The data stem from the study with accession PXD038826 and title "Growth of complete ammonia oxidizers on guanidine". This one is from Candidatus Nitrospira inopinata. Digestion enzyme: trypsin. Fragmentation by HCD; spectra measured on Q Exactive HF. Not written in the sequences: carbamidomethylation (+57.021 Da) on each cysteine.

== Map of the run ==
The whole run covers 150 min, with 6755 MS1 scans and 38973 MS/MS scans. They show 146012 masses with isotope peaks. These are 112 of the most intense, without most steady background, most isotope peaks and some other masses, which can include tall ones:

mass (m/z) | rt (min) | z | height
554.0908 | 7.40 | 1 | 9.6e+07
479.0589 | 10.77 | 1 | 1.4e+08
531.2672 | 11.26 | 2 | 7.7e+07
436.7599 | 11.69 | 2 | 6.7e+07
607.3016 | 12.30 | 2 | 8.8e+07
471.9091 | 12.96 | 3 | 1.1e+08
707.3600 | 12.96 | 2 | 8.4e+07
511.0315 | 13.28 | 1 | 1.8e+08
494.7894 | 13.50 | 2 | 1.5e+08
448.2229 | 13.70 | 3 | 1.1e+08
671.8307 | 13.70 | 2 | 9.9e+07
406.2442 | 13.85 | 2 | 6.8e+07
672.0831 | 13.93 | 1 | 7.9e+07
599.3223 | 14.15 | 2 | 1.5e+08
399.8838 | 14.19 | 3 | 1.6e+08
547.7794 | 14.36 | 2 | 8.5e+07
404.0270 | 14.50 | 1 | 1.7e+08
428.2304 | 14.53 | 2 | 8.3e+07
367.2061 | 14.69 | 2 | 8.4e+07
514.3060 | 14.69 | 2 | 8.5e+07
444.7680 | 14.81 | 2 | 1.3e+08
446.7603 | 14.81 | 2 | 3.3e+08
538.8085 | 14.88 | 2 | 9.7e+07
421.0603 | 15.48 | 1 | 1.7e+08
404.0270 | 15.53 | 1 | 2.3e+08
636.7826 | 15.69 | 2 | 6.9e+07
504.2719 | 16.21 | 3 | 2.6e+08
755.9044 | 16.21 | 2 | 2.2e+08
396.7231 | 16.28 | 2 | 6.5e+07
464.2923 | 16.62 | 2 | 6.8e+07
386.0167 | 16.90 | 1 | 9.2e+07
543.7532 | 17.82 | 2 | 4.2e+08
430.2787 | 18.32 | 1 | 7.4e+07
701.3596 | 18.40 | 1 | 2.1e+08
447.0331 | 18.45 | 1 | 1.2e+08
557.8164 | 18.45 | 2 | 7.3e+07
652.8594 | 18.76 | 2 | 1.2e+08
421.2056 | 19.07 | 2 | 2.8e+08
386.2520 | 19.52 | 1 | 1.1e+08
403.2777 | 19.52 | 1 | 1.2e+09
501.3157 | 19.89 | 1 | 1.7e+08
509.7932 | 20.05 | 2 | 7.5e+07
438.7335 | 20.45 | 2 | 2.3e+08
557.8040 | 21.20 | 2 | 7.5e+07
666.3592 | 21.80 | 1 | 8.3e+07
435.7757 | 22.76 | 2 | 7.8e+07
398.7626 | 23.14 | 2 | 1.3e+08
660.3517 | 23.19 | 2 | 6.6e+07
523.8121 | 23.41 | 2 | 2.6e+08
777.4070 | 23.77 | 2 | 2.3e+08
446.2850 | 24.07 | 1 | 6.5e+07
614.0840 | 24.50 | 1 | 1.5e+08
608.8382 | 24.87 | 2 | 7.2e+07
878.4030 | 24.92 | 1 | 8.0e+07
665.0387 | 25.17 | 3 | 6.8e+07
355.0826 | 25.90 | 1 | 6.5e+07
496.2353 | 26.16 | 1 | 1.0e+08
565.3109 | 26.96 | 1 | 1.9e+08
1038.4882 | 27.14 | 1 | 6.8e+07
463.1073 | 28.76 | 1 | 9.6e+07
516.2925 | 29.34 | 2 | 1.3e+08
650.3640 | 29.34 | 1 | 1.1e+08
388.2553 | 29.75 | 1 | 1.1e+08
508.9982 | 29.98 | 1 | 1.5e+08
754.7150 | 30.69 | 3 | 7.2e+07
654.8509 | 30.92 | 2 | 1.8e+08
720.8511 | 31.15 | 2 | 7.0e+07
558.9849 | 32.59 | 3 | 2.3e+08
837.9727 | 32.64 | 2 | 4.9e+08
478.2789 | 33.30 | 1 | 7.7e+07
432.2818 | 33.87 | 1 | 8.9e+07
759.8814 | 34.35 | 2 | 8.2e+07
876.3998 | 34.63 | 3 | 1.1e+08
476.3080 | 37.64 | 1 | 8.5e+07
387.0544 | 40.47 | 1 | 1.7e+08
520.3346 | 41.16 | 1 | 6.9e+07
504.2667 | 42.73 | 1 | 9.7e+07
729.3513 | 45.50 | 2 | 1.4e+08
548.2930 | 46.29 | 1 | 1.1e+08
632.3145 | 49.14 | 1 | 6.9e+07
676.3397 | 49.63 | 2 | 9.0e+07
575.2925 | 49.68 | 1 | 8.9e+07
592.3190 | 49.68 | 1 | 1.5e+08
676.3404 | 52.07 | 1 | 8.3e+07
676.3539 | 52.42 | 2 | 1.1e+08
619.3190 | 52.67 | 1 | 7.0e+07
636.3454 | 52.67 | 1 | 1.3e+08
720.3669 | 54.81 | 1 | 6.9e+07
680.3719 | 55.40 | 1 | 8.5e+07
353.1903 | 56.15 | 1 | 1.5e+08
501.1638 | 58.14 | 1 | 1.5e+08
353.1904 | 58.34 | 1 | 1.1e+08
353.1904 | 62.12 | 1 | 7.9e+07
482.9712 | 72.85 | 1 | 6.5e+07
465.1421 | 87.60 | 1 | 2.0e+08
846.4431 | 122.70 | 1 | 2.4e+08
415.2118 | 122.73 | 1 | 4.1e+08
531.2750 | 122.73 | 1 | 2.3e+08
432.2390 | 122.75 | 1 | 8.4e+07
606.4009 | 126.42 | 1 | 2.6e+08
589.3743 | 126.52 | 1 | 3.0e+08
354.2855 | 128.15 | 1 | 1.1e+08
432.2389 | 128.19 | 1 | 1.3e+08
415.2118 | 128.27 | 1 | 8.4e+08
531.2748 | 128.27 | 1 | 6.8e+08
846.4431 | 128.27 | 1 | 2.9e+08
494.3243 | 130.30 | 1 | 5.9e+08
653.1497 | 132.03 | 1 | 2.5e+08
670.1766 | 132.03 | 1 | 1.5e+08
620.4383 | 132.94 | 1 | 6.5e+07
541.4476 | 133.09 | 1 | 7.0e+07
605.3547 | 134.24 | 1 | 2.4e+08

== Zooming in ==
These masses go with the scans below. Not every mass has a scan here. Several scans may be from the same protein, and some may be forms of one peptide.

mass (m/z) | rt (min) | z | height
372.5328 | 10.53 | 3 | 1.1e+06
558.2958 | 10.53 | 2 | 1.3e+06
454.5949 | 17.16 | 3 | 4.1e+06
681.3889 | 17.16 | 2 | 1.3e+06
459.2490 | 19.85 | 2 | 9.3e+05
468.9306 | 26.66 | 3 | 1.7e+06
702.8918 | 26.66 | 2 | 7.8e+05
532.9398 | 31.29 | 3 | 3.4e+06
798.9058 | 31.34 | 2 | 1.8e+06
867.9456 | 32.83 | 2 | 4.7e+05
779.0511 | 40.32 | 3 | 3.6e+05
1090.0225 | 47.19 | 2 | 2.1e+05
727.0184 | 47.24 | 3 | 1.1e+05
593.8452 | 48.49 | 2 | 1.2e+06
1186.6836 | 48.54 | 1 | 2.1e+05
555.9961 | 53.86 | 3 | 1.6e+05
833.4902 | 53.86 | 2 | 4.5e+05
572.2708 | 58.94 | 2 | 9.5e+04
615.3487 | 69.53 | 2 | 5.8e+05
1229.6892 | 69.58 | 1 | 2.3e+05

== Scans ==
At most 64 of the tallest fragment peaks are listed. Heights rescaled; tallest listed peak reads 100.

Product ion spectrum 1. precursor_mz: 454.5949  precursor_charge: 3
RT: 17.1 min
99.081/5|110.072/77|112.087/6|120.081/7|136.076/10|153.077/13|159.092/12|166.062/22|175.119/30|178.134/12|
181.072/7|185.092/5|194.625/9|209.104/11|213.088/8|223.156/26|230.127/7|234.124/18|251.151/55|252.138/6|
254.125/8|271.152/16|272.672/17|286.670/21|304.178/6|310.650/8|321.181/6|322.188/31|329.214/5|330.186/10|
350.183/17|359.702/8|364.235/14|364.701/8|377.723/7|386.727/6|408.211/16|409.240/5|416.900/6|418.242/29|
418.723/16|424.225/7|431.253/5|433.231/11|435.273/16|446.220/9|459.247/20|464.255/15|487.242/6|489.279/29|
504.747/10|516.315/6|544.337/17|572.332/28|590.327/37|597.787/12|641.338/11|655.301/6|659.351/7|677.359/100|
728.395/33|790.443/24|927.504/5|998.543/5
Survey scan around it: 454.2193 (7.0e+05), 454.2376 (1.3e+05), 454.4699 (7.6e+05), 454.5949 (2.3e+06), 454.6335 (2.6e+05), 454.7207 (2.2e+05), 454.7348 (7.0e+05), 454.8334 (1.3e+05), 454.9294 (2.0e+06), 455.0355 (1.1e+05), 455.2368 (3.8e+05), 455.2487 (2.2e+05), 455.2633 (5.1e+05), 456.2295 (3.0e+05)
Match: LHLAHISTAGSVR (0.99)
Peak identities: 110.072 imm. H | 112.087 imm. R-NH3 | 175.119 y1 | 209.104 AH internal | 223.156 a2 | 251.151 b2 | 286.670 b5++ | 322.188 HLA internal | 364.235 b3 | 377.723 b7-H2O++ | 386.727 b7++ | 416.900 y12+++ | 418.242 y4 | 435.273 b4 | 459.247 HLAH internal | 464.255 y9++ | 489.279 y5 | 544.337 a5 | 572.332 b5 | 590.327 y6 | 659.351 y7-H2O | 677.359 y7 | 790.443 y8 | 927.504 y9 | 998.543 y10

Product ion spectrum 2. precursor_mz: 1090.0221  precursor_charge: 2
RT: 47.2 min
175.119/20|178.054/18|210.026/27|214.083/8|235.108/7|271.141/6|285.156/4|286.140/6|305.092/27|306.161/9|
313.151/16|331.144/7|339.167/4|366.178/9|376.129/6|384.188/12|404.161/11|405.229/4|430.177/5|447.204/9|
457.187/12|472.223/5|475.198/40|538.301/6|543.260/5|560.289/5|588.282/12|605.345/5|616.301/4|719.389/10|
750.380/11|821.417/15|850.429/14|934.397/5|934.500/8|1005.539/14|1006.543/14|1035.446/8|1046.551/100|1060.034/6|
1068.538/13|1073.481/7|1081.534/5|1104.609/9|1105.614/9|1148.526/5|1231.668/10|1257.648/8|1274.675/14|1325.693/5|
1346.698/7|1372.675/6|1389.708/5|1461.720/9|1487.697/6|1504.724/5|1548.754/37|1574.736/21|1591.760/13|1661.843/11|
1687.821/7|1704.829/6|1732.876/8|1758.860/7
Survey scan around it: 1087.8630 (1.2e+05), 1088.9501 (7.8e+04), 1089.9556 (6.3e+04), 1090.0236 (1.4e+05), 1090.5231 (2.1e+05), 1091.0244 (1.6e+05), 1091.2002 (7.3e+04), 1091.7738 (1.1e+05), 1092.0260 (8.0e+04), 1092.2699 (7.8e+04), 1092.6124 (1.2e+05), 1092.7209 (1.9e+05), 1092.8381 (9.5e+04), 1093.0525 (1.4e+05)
Match: SGCVAISDDGK[+43.0058]PVMNSLVMR (0.90)
Peak identities: 175.119 y1 | 305.092 b3 | 306.161 y2 | 331.144 CVA internal | 404.161 b4 | 405.229 y3 | 447.204 a5 | 457.187 b5-H2O | 475.198 b5 | 560.289 a6 | 588.282 b6 | 605.345 y5 | 719.389 y6 | 850.429 y7 | 1046.551 y9 | 1257.648 y11-NH3 | 1274.675 y11 | 1372.675 y12-NH3 | 1389.708 y12 | 1487.697 y13-NH3 | 1504.724 y13 | 1574.736 y14-NH3 | 1591.760 y14 | 1687.821 y15-NH3 | 1758.860 y16-NH3

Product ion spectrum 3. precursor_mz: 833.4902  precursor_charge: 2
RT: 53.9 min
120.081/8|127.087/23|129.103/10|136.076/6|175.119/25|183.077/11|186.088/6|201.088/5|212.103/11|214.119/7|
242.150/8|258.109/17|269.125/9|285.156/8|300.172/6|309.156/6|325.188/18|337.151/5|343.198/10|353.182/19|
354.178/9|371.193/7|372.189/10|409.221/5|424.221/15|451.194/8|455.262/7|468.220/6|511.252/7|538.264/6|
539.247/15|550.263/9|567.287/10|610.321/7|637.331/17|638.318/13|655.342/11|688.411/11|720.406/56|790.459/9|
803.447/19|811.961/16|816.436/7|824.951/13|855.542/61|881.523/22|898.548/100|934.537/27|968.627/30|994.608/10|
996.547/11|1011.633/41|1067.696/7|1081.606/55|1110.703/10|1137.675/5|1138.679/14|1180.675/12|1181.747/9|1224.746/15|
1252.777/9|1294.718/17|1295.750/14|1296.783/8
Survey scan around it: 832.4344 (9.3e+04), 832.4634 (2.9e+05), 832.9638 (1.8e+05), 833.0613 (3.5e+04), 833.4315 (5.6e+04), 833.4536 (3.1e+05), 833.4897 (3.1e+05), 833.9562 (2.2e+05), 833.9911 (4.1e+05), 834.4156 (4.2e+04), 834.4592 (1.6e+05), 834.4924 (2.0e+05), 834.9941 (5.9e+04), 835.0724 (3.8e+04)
Match: EAGLANVLPIGAITK[+43.0058]R (0.85)
Peak identities: 175.119 y1 | 183.077 b2-H2O | 201.088 b2 | 242.150 AGL internal | 258.109 b3 | 285.156 ANV internal | 343.198 a4 | 353.182 b4-H2O | 371.193 b4 | 424.221 b5-H2O | 538.264 b6-H2O | 539.247 b6-NH3 | 637.331 b7-H2O | 638.318 b7-NH3 | 655.342 b7 | 688.411 y6 | 881.523 y8-NH3 | 898.548 y8 | 994.608 y9-NH3 | 1011.633 y9 | 1110.703 y10 | 1224.746 y11

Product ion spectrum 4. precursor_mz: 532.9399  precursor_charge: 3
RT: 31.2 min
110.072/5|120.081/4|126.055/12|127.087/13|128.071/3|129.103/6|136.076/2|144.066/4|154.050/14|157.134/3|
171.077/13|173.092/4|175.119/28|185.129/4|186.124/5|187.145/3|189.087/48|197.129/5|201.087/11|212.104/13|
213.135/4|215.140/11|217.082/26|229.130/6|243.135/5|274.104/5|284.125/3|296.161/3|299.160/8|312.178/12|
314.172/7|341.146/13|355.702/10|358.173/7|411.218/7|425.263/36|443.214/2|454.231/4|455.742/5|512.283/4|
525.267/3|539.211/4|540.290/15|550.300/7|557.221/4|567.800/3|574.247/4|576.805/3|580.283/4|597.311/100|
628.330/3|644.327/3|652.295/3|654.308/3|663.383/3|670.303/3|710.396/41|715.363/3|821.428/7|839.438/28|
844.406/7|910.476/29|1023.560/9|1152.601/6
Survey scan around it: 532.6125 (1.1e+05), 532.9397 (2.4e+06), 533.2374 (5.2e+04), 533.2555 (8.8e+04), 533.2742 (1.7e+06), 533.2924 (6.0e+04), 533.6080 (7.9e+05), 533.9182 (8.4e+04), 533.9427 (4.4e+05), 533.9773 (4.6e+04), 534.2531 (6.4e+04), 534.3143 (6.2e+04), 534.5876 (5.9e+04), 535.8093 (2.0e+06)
Match: SEGK[+43.0058]ELAEIGDLHR (0.90)
Peak identities: 110.072 imm. H | 157.134 LA-CO internal | 173.092 AE-CO internal | 175.119 y1 | 185.129 LA internal | 189.087 a2 | 201.087 AE internal | 213.135 y3++ | 215.140 EL-CO internal | 217.082 b2 | 229.130 GK[+43.0058] internal | 243.135 EL internal | 274.104 b3 | 296.161 ELA-H2O internal | 299.160 y5++ | 312.178 y2 | 314.172 ELA internal | 355.702 y6++ | 358.173 EGK[+43.0058] internal | 411.218 y7-H2O++ | 425.263 y3 | 443.214 ELAE internal | 455.742 y8++ | 512.283 y9++ | 540.290 y4 | 557.221 b5-NH3 | 567.800 y10-H2O++ | 574.247 b5 | 576.805 y10++ | 580.283 y5-NH3 | 597.311 y5 | 670.303 b6-NH3 | 710.396 y6 | 821.428 y7-H2O | 839.438 y7 | 910.476 y8 | 1023.560 y9 | 1152.601 y10

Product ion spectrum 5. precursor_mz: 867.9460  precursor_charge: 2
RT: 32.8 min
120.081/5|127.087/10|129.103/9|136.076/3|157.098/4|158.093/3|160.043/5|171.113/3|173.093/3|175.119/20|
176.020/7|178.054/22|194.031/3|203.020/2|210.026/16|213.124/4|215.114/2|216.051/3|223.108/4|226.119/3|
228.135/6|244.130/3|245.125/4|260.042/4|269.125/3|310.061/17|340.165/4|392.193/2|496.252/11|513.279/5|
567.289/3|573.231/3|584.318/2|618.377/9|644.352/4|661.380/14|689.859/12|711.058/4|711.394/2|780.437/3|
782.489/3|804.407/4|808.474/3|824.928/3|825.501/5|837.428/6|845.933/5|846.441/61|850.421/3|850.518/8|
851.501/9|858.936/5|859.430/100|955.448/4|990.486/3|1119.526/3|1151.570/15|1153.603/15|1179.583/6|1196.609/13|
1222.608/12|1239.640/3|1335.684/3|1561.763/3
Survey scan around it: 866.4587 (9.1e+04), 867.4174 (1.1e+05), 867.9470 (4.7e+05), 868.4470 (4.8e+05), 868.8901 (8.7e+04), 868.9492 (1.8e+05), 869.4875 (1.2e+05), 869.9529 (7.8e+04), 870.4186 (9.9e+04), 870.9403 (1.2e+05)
Match: [+43.0058]-IAERAPVTTQESFSR (0.85)
Peak identities: 120.081 imm. F | 129.103 a1 | 157.098 b1 | 158.093 y1-NH3 | 175.119 y1 | 228.135 b2 | 245.125 y2-NH3 | 392.193 y3-NH3 | 496.252 y4 | 513.279 b4 | 567.289 b5-NH3 | 584.318 b5 | 689.859 y12++ | 780.437 b7 | 858.936 precursor-H2O++ | 859.430 precursor-NH3++ | 955.448 y8 | 1151.570 y10 | 1222.608 y11 | 1239.640 b11 | 1561.763 y14-NH3

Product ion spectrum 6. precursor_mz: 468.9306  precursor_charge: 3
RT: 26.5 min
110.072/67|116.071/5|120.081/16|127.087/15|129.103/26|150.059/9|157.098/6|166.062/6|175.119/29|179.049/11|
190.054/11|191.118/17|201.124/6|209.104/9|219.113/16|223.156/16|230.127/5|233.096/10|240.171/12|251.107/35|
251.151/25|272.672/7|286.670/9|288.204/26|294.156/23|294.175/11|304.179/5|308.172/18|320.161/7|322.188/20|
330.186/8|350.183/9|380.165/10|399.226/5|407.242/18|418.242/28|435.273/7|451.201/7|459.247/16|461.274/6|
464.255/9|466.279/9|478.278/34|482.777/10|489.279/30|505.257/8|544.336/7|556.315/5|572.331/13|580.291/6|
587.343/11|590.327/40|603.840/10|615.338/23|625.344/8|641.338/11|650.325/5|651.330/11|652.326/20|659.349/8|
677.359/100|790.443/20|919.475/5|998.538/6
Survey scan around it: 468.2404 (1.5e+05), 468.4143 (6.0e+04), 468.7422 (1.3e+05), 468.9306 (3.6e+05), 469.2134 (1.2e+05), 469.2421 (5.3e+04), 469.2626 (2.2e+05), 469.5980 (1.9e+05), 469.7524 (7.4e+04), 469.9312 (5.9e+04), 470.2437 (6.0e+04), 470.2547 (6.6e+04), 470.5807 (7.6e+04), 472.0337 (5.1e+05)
Against scan 1, this peptide measures about 43.01 Da heavier. Recurring here: that scan's y1, y4, y5, y6, y7, y8, y9++ and y10. Shifted by that mass, divided by the ion's charge: scan 1's b2 to 294.156, b3 to 407.242, b4 to 478.278, b5 to 615.338, b5++ to 308.172.
Match: [+43.0058]-LHLAHISTAGSVR (0.90)
Peak identities: 110.072 imm. H | 129.103 a1 | 157.098 b1 | 175.119 y1 | 201.124 IS internal | 209.104 AH internal | 223.156 HL-CO internal | 251.151 HL internal | 294.156 b2 | 308.172 b5++ | 322.188 HLA internal | 399.226 b7-H2O++ | 407.242 b3 | 418.242 y4 | 435.273 LAHI internal | 459.247 HLAH internal | 464.255 y9++ | 478.278 b4 | 489.279 y5 | 556.315 y11++ | 587.343 a5 | 590.327 y6 | 615.338 b5 | 659.349 y7-H2O | 677.359 y7 | 790.443 y8 | 998.538 y10

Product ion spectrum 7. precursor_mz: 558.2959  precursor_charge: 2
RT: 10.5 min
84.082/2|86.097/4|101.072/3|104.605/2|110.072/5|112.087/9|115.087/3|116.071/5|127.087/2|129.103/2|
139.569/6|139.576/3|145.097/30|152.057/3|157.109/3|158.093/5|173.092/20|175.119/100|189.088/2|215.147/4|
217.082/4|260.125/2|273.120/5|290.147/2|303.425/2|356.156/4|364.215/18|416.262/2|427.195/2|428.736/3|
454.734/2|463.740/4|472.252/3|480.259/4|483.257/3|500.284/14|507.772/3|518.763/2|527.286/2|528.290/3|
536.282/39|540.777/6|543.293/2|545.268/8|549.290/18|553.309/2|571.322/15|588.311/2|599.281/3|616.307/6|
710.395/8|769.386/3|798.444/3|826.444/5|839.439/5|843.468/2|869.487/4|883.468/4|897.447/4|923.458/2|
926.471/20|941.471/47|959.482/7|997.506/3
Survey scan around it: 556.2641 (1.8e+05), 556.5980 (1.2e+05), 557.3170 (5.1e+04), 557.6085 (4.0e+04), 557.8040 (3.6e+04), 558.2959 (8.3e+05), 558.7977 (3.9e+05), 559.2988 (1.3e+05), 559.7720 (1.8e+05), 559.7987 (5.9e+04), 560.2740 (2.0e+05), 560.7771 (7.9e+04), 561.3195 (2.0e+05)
Match: TASERAPLDR (0.99)
Peak identities: 86.097 imm. L/I | 112.087 imm. R-NH3 | 145.097 a2 | 157.109 y1-H2O | 158.093 y1-NH3 | 173.092 b2 | 175.119 y1 | 189.088 SE-CO internal | 217.082 SE internal | 260.125 b3 | 273.120 y2-NH3 | 290.147 y2 | 364.215 y6++ | 428.736 y7++ | 463.740 y8-NH3++ | 472.252 y8++ | 483.257 y4-NH3 | 500.284 y4 | 507.772 y9++ | 545.268 b5 | 549.290 precursor-H2O++ | 553.309 y5-H2O | 571.322 y5 | 588.311 a6 | 599.281 b6-NH3 | 616.307 b6 | 710.395 y6-NH3 | 798.444 a8 | 826.444 b8 | 839.439 y7-NH3 | 923.458 b9-H2O | 926.471 y8-NH3 | 941.471 b9 | 997.506 y9-NH3

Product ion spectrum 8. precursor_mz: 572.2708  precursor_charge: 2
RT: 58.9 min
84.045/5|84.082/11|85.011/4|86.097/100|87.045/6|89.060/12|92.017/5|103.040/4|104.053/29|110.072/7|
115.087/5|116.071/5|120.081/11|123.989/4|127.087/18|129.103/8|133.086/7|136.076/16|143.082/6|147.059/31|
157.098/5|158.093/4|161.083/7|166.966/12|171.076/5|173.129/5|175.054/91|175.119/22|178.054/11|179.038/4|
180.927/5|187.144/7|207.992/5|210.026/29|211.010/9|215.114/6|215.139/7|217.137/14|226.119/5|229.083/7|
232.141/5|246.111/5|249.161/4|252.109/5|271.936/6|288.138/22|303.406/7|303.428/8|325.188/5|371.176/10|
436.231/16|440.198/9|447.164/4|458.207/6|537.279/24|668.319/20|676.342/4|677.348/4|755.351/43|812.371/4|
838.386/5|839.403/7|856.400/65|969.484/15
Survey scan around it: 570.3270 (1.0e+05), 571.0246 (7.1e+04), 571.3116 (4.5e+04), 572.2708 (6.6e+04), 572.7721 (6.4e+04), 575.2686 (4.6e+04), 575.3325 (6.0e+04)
Match: [+43.0058]-MITSMTGFGR (0.85)
Peak identities: 86.097 imm. L/I | 104.053 imm. M | 120.081 imm. F | 147.059 a1 | 158.093 y1-NH3 | 175.054 b1 | 175.119 y1 | 187.144 IT-CO internal | 215.114 y2-NH3 | 215.139 IT internal | 232.141 y2 | 288.138 b2 | 371.176 b3-H2O | 436.231 y4 | 458.207 b4-H2O | 537.279 y5 | 668.319 y6 | 755.351 y7 | 838.386 y8-H2O | 856.400 y8 | 969.484 y9

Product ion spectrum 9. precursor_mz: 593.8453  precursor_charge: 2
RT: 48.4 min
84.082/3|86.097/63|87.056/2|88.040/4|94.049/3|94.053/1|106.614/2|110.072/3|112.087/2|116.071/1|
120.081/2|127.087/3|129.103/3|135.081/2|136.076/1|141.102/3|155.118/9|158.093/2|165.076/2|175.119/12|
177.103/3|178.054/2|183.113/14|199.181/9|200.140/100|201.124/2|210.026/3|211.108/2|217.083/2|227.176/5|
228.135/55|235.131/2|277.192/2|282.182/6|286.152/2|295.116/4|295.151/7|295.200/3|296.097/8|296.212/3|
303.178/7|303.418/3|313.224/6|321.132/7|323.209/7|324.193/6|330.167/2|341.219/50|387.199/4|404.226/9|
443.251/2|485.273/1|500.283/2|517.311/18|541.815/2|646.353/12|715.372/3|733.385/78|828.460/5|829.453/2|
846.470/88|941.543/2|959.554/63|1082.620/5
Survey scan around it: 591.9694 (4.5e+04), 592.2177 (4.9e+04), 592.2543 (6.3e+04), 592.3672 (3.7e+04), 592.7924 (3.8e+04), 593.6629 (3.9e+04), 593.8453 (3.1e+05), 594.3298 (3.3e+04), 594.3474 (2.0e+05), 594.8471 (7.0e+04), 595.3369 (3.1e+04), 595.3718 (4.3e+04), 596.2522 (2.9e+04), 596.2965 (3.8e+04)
Match: NLLLSELTGAR (0.99)
Peak identities: 86.097 imm. L/I | 87.056 a1 | 112.087 imm. R-NH3 | 158.093 y1-NH3 | 175.119 y1 | 183.113 LS-H2O internal | 199.181 LL-CO internal | 200.140 a2 | 201.124 LS internal | 211.108 b2-NH3 | 217.083 SE internal | 227.176 LL internal | 228.135 b2 | 286.152 y3-NH3 | 303.178 y3 | 313.224 a3 | 323.209 b3-H2O | 324.193 b3-NH3 | 330.167 LSE internal | 341.219 b3 | 387.199 y4-NH3 | 404.226 y4 | 443.251 LLSE internal | 500.283 y5-NH3 | 517.311 y5 | 646.353 y6 | 715.372 y7-H2O | 733.385 y7 | 828.460 y8-H2O | 846.470 y8 | 959.554 y9

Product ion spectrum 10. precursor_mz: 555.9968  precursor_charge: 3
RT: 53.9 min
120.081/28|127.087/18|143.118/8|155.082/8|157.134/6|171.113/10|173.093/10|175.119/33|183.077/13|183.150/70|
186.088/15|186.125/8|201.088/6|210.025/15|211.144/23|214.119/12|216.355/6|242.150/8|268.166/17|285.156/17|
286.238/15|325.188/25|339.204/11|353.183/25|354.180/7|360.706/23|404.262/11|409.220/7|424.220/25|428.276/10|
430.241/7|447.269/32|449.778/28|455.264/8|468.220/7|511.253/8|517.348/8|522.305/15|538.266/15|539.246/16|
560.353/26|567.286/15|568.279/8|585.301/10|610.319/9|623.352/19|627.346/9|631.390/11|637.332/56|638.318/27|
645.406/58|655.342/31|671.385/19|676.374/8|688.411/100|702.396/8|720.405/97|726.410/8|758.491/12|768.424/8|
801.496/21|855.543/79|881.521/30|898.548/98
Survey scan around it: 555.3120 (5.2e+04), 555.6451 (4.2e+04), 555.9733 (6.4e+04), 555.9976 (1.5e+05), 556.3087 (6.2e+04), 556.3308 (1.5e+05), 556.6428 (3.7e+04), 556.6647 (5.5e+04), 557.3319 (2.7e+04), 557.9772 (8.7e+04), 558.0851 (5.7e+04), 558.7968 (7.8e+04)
Same neutral mass as scan 3, at another charge and at about the same time. Recurring here: that scan's b2, b7, y1, y6 and y8.
Match: EAGLANVLPIGAITK[+43.0058]R (0.90)
Peak identities: 143.118 GL-CO internal | 171.113 GL internal | 173.093 a2 | 175.119 y1 | 183.077 b2-H2O | 183.150 LP-CO internal | 186.088 AN internal | 186.125 NV-CO internal | 201.088 b2 | 211.144 LP internal | 214.119 NV internal | 242.150 AGL internal | 268.166 PIG internal | 285.156 ANV internal | 339.204 PIGA internal | 353.183 b4-H2O | 424.220 b5-H2O | 430.241 y3-NH3 | 447.269 y3 | 449.778 y8++ | 538.266 b6-H2O | 539.246 b6-NH3 | 560.353 y4 | 627.346 a7 | 631.390 y5 | 637.332 b7-H2O | 638.318 b7-NH3 | 655.342 b7 | 671.385 y6-NH3 | 688.411 y6 | 768.424 b8 | 801.496 y7 | 881.521 y8-NH3 | 898.548 y8

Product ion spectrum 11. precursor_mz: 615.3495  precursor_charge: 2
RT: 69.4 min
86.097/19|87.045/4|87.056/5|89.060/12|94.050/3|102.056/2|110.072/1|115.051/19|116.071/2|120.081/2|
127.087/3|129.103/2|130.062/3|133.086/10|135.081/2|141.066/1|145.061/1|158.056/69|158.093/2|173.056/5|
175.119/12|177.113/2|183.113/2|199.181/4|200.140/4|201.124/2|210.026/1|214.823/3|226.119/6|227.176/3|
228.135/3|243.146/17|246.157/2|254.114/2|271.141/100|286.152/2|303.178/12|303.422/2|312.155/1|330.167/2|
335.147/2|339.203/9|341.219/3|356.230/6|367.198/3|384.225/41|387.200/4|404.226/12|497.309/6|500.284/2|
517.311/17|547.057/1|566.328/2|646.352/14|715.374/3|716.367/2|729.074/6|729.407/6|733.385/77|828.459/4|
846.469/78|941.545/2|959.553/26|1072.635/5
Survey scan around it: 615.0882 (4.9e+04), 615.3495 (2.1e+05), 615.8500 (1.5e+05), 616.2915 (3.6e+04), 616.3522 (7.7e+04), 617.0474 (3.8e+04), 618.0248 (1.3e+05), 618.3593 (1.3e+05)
Compared with scan 9, the neutral mass is about 43.01 Da heavier. Recurring here: scan 9's y1, y3, y4, y5, y6, y7, y8 and y9. Shifted by that mass: scan 9's b2 to 271.141, b3 to 384.225.
Match: [+43.0058]-NLLLSELTGAR (0.90)
Peak identities: 86.097 imm. L/I | 87.056 imm. N | 102.056 imm. E | 130.062 a1 | 158.056 b1 | 158.093 y1-NH3 | 175.119 y1 | 183.113 LS-H2O internal | 199.181 LL-CO internal | 201.124 LS internal | 227.176 LL internal | 243.146 a2 | 246.157 y2 | 254.114 b2-NH3 | 271.141 b2 | 286.152 y3-NH3 | 303.178 y3 | 312.155 LSE-H2O internal | 330.167 LSE internal | 356.230 a3 | 367.198 y7++ | 384.225 b3 | 387.200 y4-NH3 | 404.226 y4 | 497.309 b4 | 500.284 y5-NH3 | 517.311 y5 | 566.328 b5-H2O | 646.352 y6 | 715.374 y7-H2O | 733.385 y7 | 828.459 y8-H2O | 846.469 y8 | 941.545 y9-H2O | 959.553 y9 | 1072.635 y10

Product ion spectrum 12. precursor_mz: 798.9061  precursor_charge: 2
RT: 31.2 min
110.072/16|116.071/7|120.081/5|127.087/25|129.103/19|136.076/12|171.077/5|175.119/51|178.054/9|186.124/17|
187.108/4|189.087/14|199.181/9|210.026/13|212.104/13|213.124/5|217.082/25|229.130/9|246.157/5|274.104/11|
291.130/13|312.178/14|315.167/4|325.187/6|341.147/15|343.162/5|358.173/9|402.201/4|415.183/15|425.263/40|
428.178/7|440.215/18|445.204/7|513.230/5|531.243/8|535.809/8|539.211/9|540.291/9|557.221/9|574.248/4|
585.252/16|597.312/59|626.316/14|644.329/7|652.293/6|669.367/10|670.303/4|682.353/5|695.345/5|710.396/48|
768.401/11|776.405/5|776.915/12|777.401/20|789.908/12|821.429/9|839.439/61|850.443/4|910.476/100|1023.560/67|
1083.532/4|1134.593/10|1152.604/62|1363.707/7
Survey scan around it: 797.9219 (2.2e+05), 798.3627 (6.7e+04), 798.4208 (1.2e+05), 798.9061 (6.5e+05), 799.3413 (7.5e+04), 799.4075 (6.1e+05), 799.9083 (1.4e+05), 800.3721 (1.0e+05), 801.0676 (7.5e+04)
The same neutral mass as scan 4, at another charge and at about the same time. Recurring here: scan 4's y3, y4, y5, y6, y7, y8, y9 and y10.
Match: SEGK[+43.0058]ELAEIGDLHR (0.90)
Peak identities: 110.072 imm. H | 175.119 y1 | 189.087 a2 | 217.082 b2 | 229.130 GK[+43.0058] internal | 274.104 b3 | 312.178 y2 | 358.173 EGK[+43.0058] internal | 415.183 EIGD internal | 425.263 y3 | 428.178 b4-NH3 | 445.204 b4 | 540.291 y4 | 557.221 b5-NH3 | 574.248 b5 | 597.312 y5 | 670.303 b6-NH3 | 682.353 y12-NH3++ | 710.396 y6 | 821.429 y7-H2O | 839.439 y7 | 910.476 y8 | 1023.560 y9 | 1134.593 y10-H2O | 1152.604 y10 | 1363.707 y12-NH3

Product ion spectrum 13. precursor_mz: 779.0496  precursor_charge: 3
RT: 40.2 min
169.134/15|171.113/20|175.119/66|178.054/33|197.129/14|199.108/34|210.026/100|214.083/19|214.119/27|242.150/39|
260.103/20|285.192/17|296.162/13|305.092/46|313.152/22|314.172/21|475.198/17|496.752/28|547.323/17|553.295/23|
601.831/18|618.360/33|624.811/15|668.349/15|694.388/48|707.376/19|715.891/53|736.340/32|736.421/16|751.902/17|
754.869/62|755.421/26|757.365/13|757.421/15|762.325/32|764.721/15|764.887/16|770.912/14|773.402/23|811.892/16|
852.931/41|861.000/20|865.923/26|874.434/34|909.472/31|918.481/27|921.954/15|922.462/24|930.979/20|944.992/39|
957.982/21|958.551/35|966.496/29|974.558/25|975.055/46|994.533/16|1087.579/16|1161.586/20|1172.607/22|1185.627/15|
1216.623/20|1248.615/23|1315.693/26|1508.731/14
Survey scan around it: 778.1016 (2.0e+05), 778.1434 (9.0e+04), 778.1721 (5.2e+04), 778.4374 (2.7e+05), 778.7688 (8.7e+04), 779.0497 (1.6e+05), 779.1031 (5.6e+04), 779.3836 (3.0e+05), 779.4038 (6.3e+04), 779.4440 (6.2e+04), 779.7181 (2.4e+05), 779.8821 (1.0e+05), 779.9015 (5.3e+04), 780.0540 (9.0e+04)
Match: SGCVAISDDGK[+43.0058]PVMNSLVMRR (0.35)
Peak identities: 175.119 y1 | 305.092 b3 | 475.198 b5 | 601.831 y10++ | 707.376 y12-NH3++ | 715.891 y12++ | 764.887 y13-NH3++ | 773.402 y13++ | 865.923 y15-NH3++ | 874.434 y15++ | 922.462 y16-NH3++ | 930.979 y16++ | 957.982 y17-NH3++ | 966.496 y17++ | 1087.579 y9-H2O | 1185.627 y10-NH3

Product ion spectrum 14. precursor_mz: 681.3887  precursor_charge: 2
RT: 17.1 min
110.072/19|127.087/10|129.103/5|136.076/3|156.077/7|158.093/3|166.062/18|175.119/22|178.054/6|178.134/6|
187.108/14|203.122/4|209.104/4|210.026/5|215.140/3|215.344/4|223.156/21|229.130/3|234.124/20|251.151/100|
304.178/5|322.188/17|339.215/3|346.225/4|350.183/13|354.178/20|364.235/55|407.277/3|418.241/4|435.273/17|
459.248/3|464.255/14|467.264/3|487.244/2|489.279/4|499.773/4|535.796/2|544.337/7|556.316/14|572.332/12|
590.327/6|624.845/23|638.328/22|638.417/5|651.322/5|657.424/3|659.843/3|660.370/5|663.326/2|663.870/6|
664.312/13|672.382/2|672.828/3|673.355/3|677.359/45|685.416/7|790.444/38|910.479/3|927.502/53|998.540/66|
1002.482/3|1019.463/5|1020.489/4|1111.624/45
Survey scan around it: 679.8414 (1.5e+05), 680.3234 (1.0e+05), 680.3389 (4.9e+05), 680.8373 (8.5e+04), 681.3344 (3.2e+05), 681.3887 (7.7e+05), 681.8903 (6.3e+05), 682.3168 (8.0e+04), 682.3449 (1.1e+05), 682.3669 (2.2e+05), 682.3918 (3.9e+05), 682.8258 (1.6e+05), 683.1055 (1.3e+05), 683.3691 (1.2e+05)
The same neutral mass as scan 1, in a different charge state and at about the same time. Recurring here: scan 1's y4, y5, y6, y7, y8, y9, y9++ and y10.
Match: LHLAHISTAGSVR (0.99)
Peak identities: 110.072 imm. H | 158.093 y1-NH3 | 175.119 y1 | 187.108 SV internal | 209.104 AH internal | 223.156 a2 | 251.151 b2 | 322.188 HLA internal | 346.225 b3-H2O | 364.235 b3 | 407.277 a4 | 418.241 y4 | 435.273 b4 | 459.248 HLAH internal | 464.255 y9++ | 489.279 y5 | 499.773 y10++ | 535.796 b11-H2O++ | 544.337 a5 | 556.316 y11++ | 572.332 b5 | 590.327 y6 | 624.845 y12++ | 657.424 a6 | 672.382 precursor-H2O++ | 677.359 y7 | 685.416 b6 | 790.444 y8 | 910.479 y9-NH3 | 927.502 y9 | 998.540 y10 | 1111.624 y11

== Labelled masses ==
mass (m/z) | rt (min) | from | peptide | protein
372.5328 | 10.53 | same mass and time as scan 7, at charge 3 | TASERAPLDR | Putative Proteasome, alpha subunit (A0A0S4KQ80)
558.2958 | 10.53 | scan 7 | TASERAPLDR | Putative Proteasome, alpha subunit (A0A0S4KQ80)
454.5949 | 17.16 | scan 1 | LHLAHISTAGSVR | pyrC
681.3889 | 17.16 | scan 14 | LHLAHISTAGSVR | pyrC
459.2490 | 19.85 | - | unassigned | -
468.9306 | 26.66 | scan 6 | [+43.0058]-LHLAHISTAGSVR | pyrC
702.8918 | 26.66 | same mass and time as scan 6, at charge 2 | [+43.0058]-LHLAHISTAGSVR | pyrC
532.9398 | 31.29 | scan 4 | SEGK[+43.0058]ELAEIGDLHR | pyrC
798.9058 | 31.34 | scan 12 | SEGK[+43.0058]ELAEIGDLHR | pyrC
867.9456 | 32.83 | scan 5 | [+43.0058]-IAERAPVTTQESFSR | Stress-induced protein (A0A0S4KWK2)
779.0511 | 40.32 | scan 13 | SGCVAISDDGK[+43.0058]PVMNSLVMRR (only a guess) | pyrC, if the peptide is right
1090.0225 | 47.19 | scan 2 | SGCVAISDDGK[+43.0058]PVMNSLVMR | pyrC
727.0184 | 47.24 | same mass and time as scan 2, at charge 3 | SGCVAISDDGK[+43.0058]PVMNSLVMR | pyrC
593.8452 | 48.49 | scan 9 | NLLLSELTGAR | pyrC
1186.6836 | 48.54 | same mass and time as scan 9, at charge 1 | NLLLSELTGAR | pyrC
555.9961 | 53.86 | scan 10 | EAGLANVLPIGAITK[+43.0058]R | pyrC
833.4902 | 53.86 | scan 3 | EAGLANVLPIGAITK[+43.0058]R | pyrC
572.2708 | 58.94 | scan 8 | [+43.0058]-MITSMTGFGR | Stress-induced protein (A0A0S4KWK2)
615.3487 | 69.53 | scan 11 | [+43.0058]-NLLLSELTGAR | pyrC
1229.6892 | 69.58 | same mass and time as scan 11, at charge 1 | [+43.0058]-NLLLSELTGAR | pyrC

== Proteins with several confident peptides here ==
- Scans 1, 2, 3, 4, 6, 9, 10, 11, 12 and 14: 5 peptides of Dihydroorotase (pyrC, A0A0S4KVN3, Candidatus Nitrospira). These scans cover residues 114-163 and 217-240 of its 425 residues. Scan 13 may belong here too.
- Scans 5 and 8: 2 peptides of Stress-induced protein (NITINOP_2785, A0A0S4KWK2, Candidatus Nitrospira). These scans cover residues 1-10 and 173-187 of its 292 residues.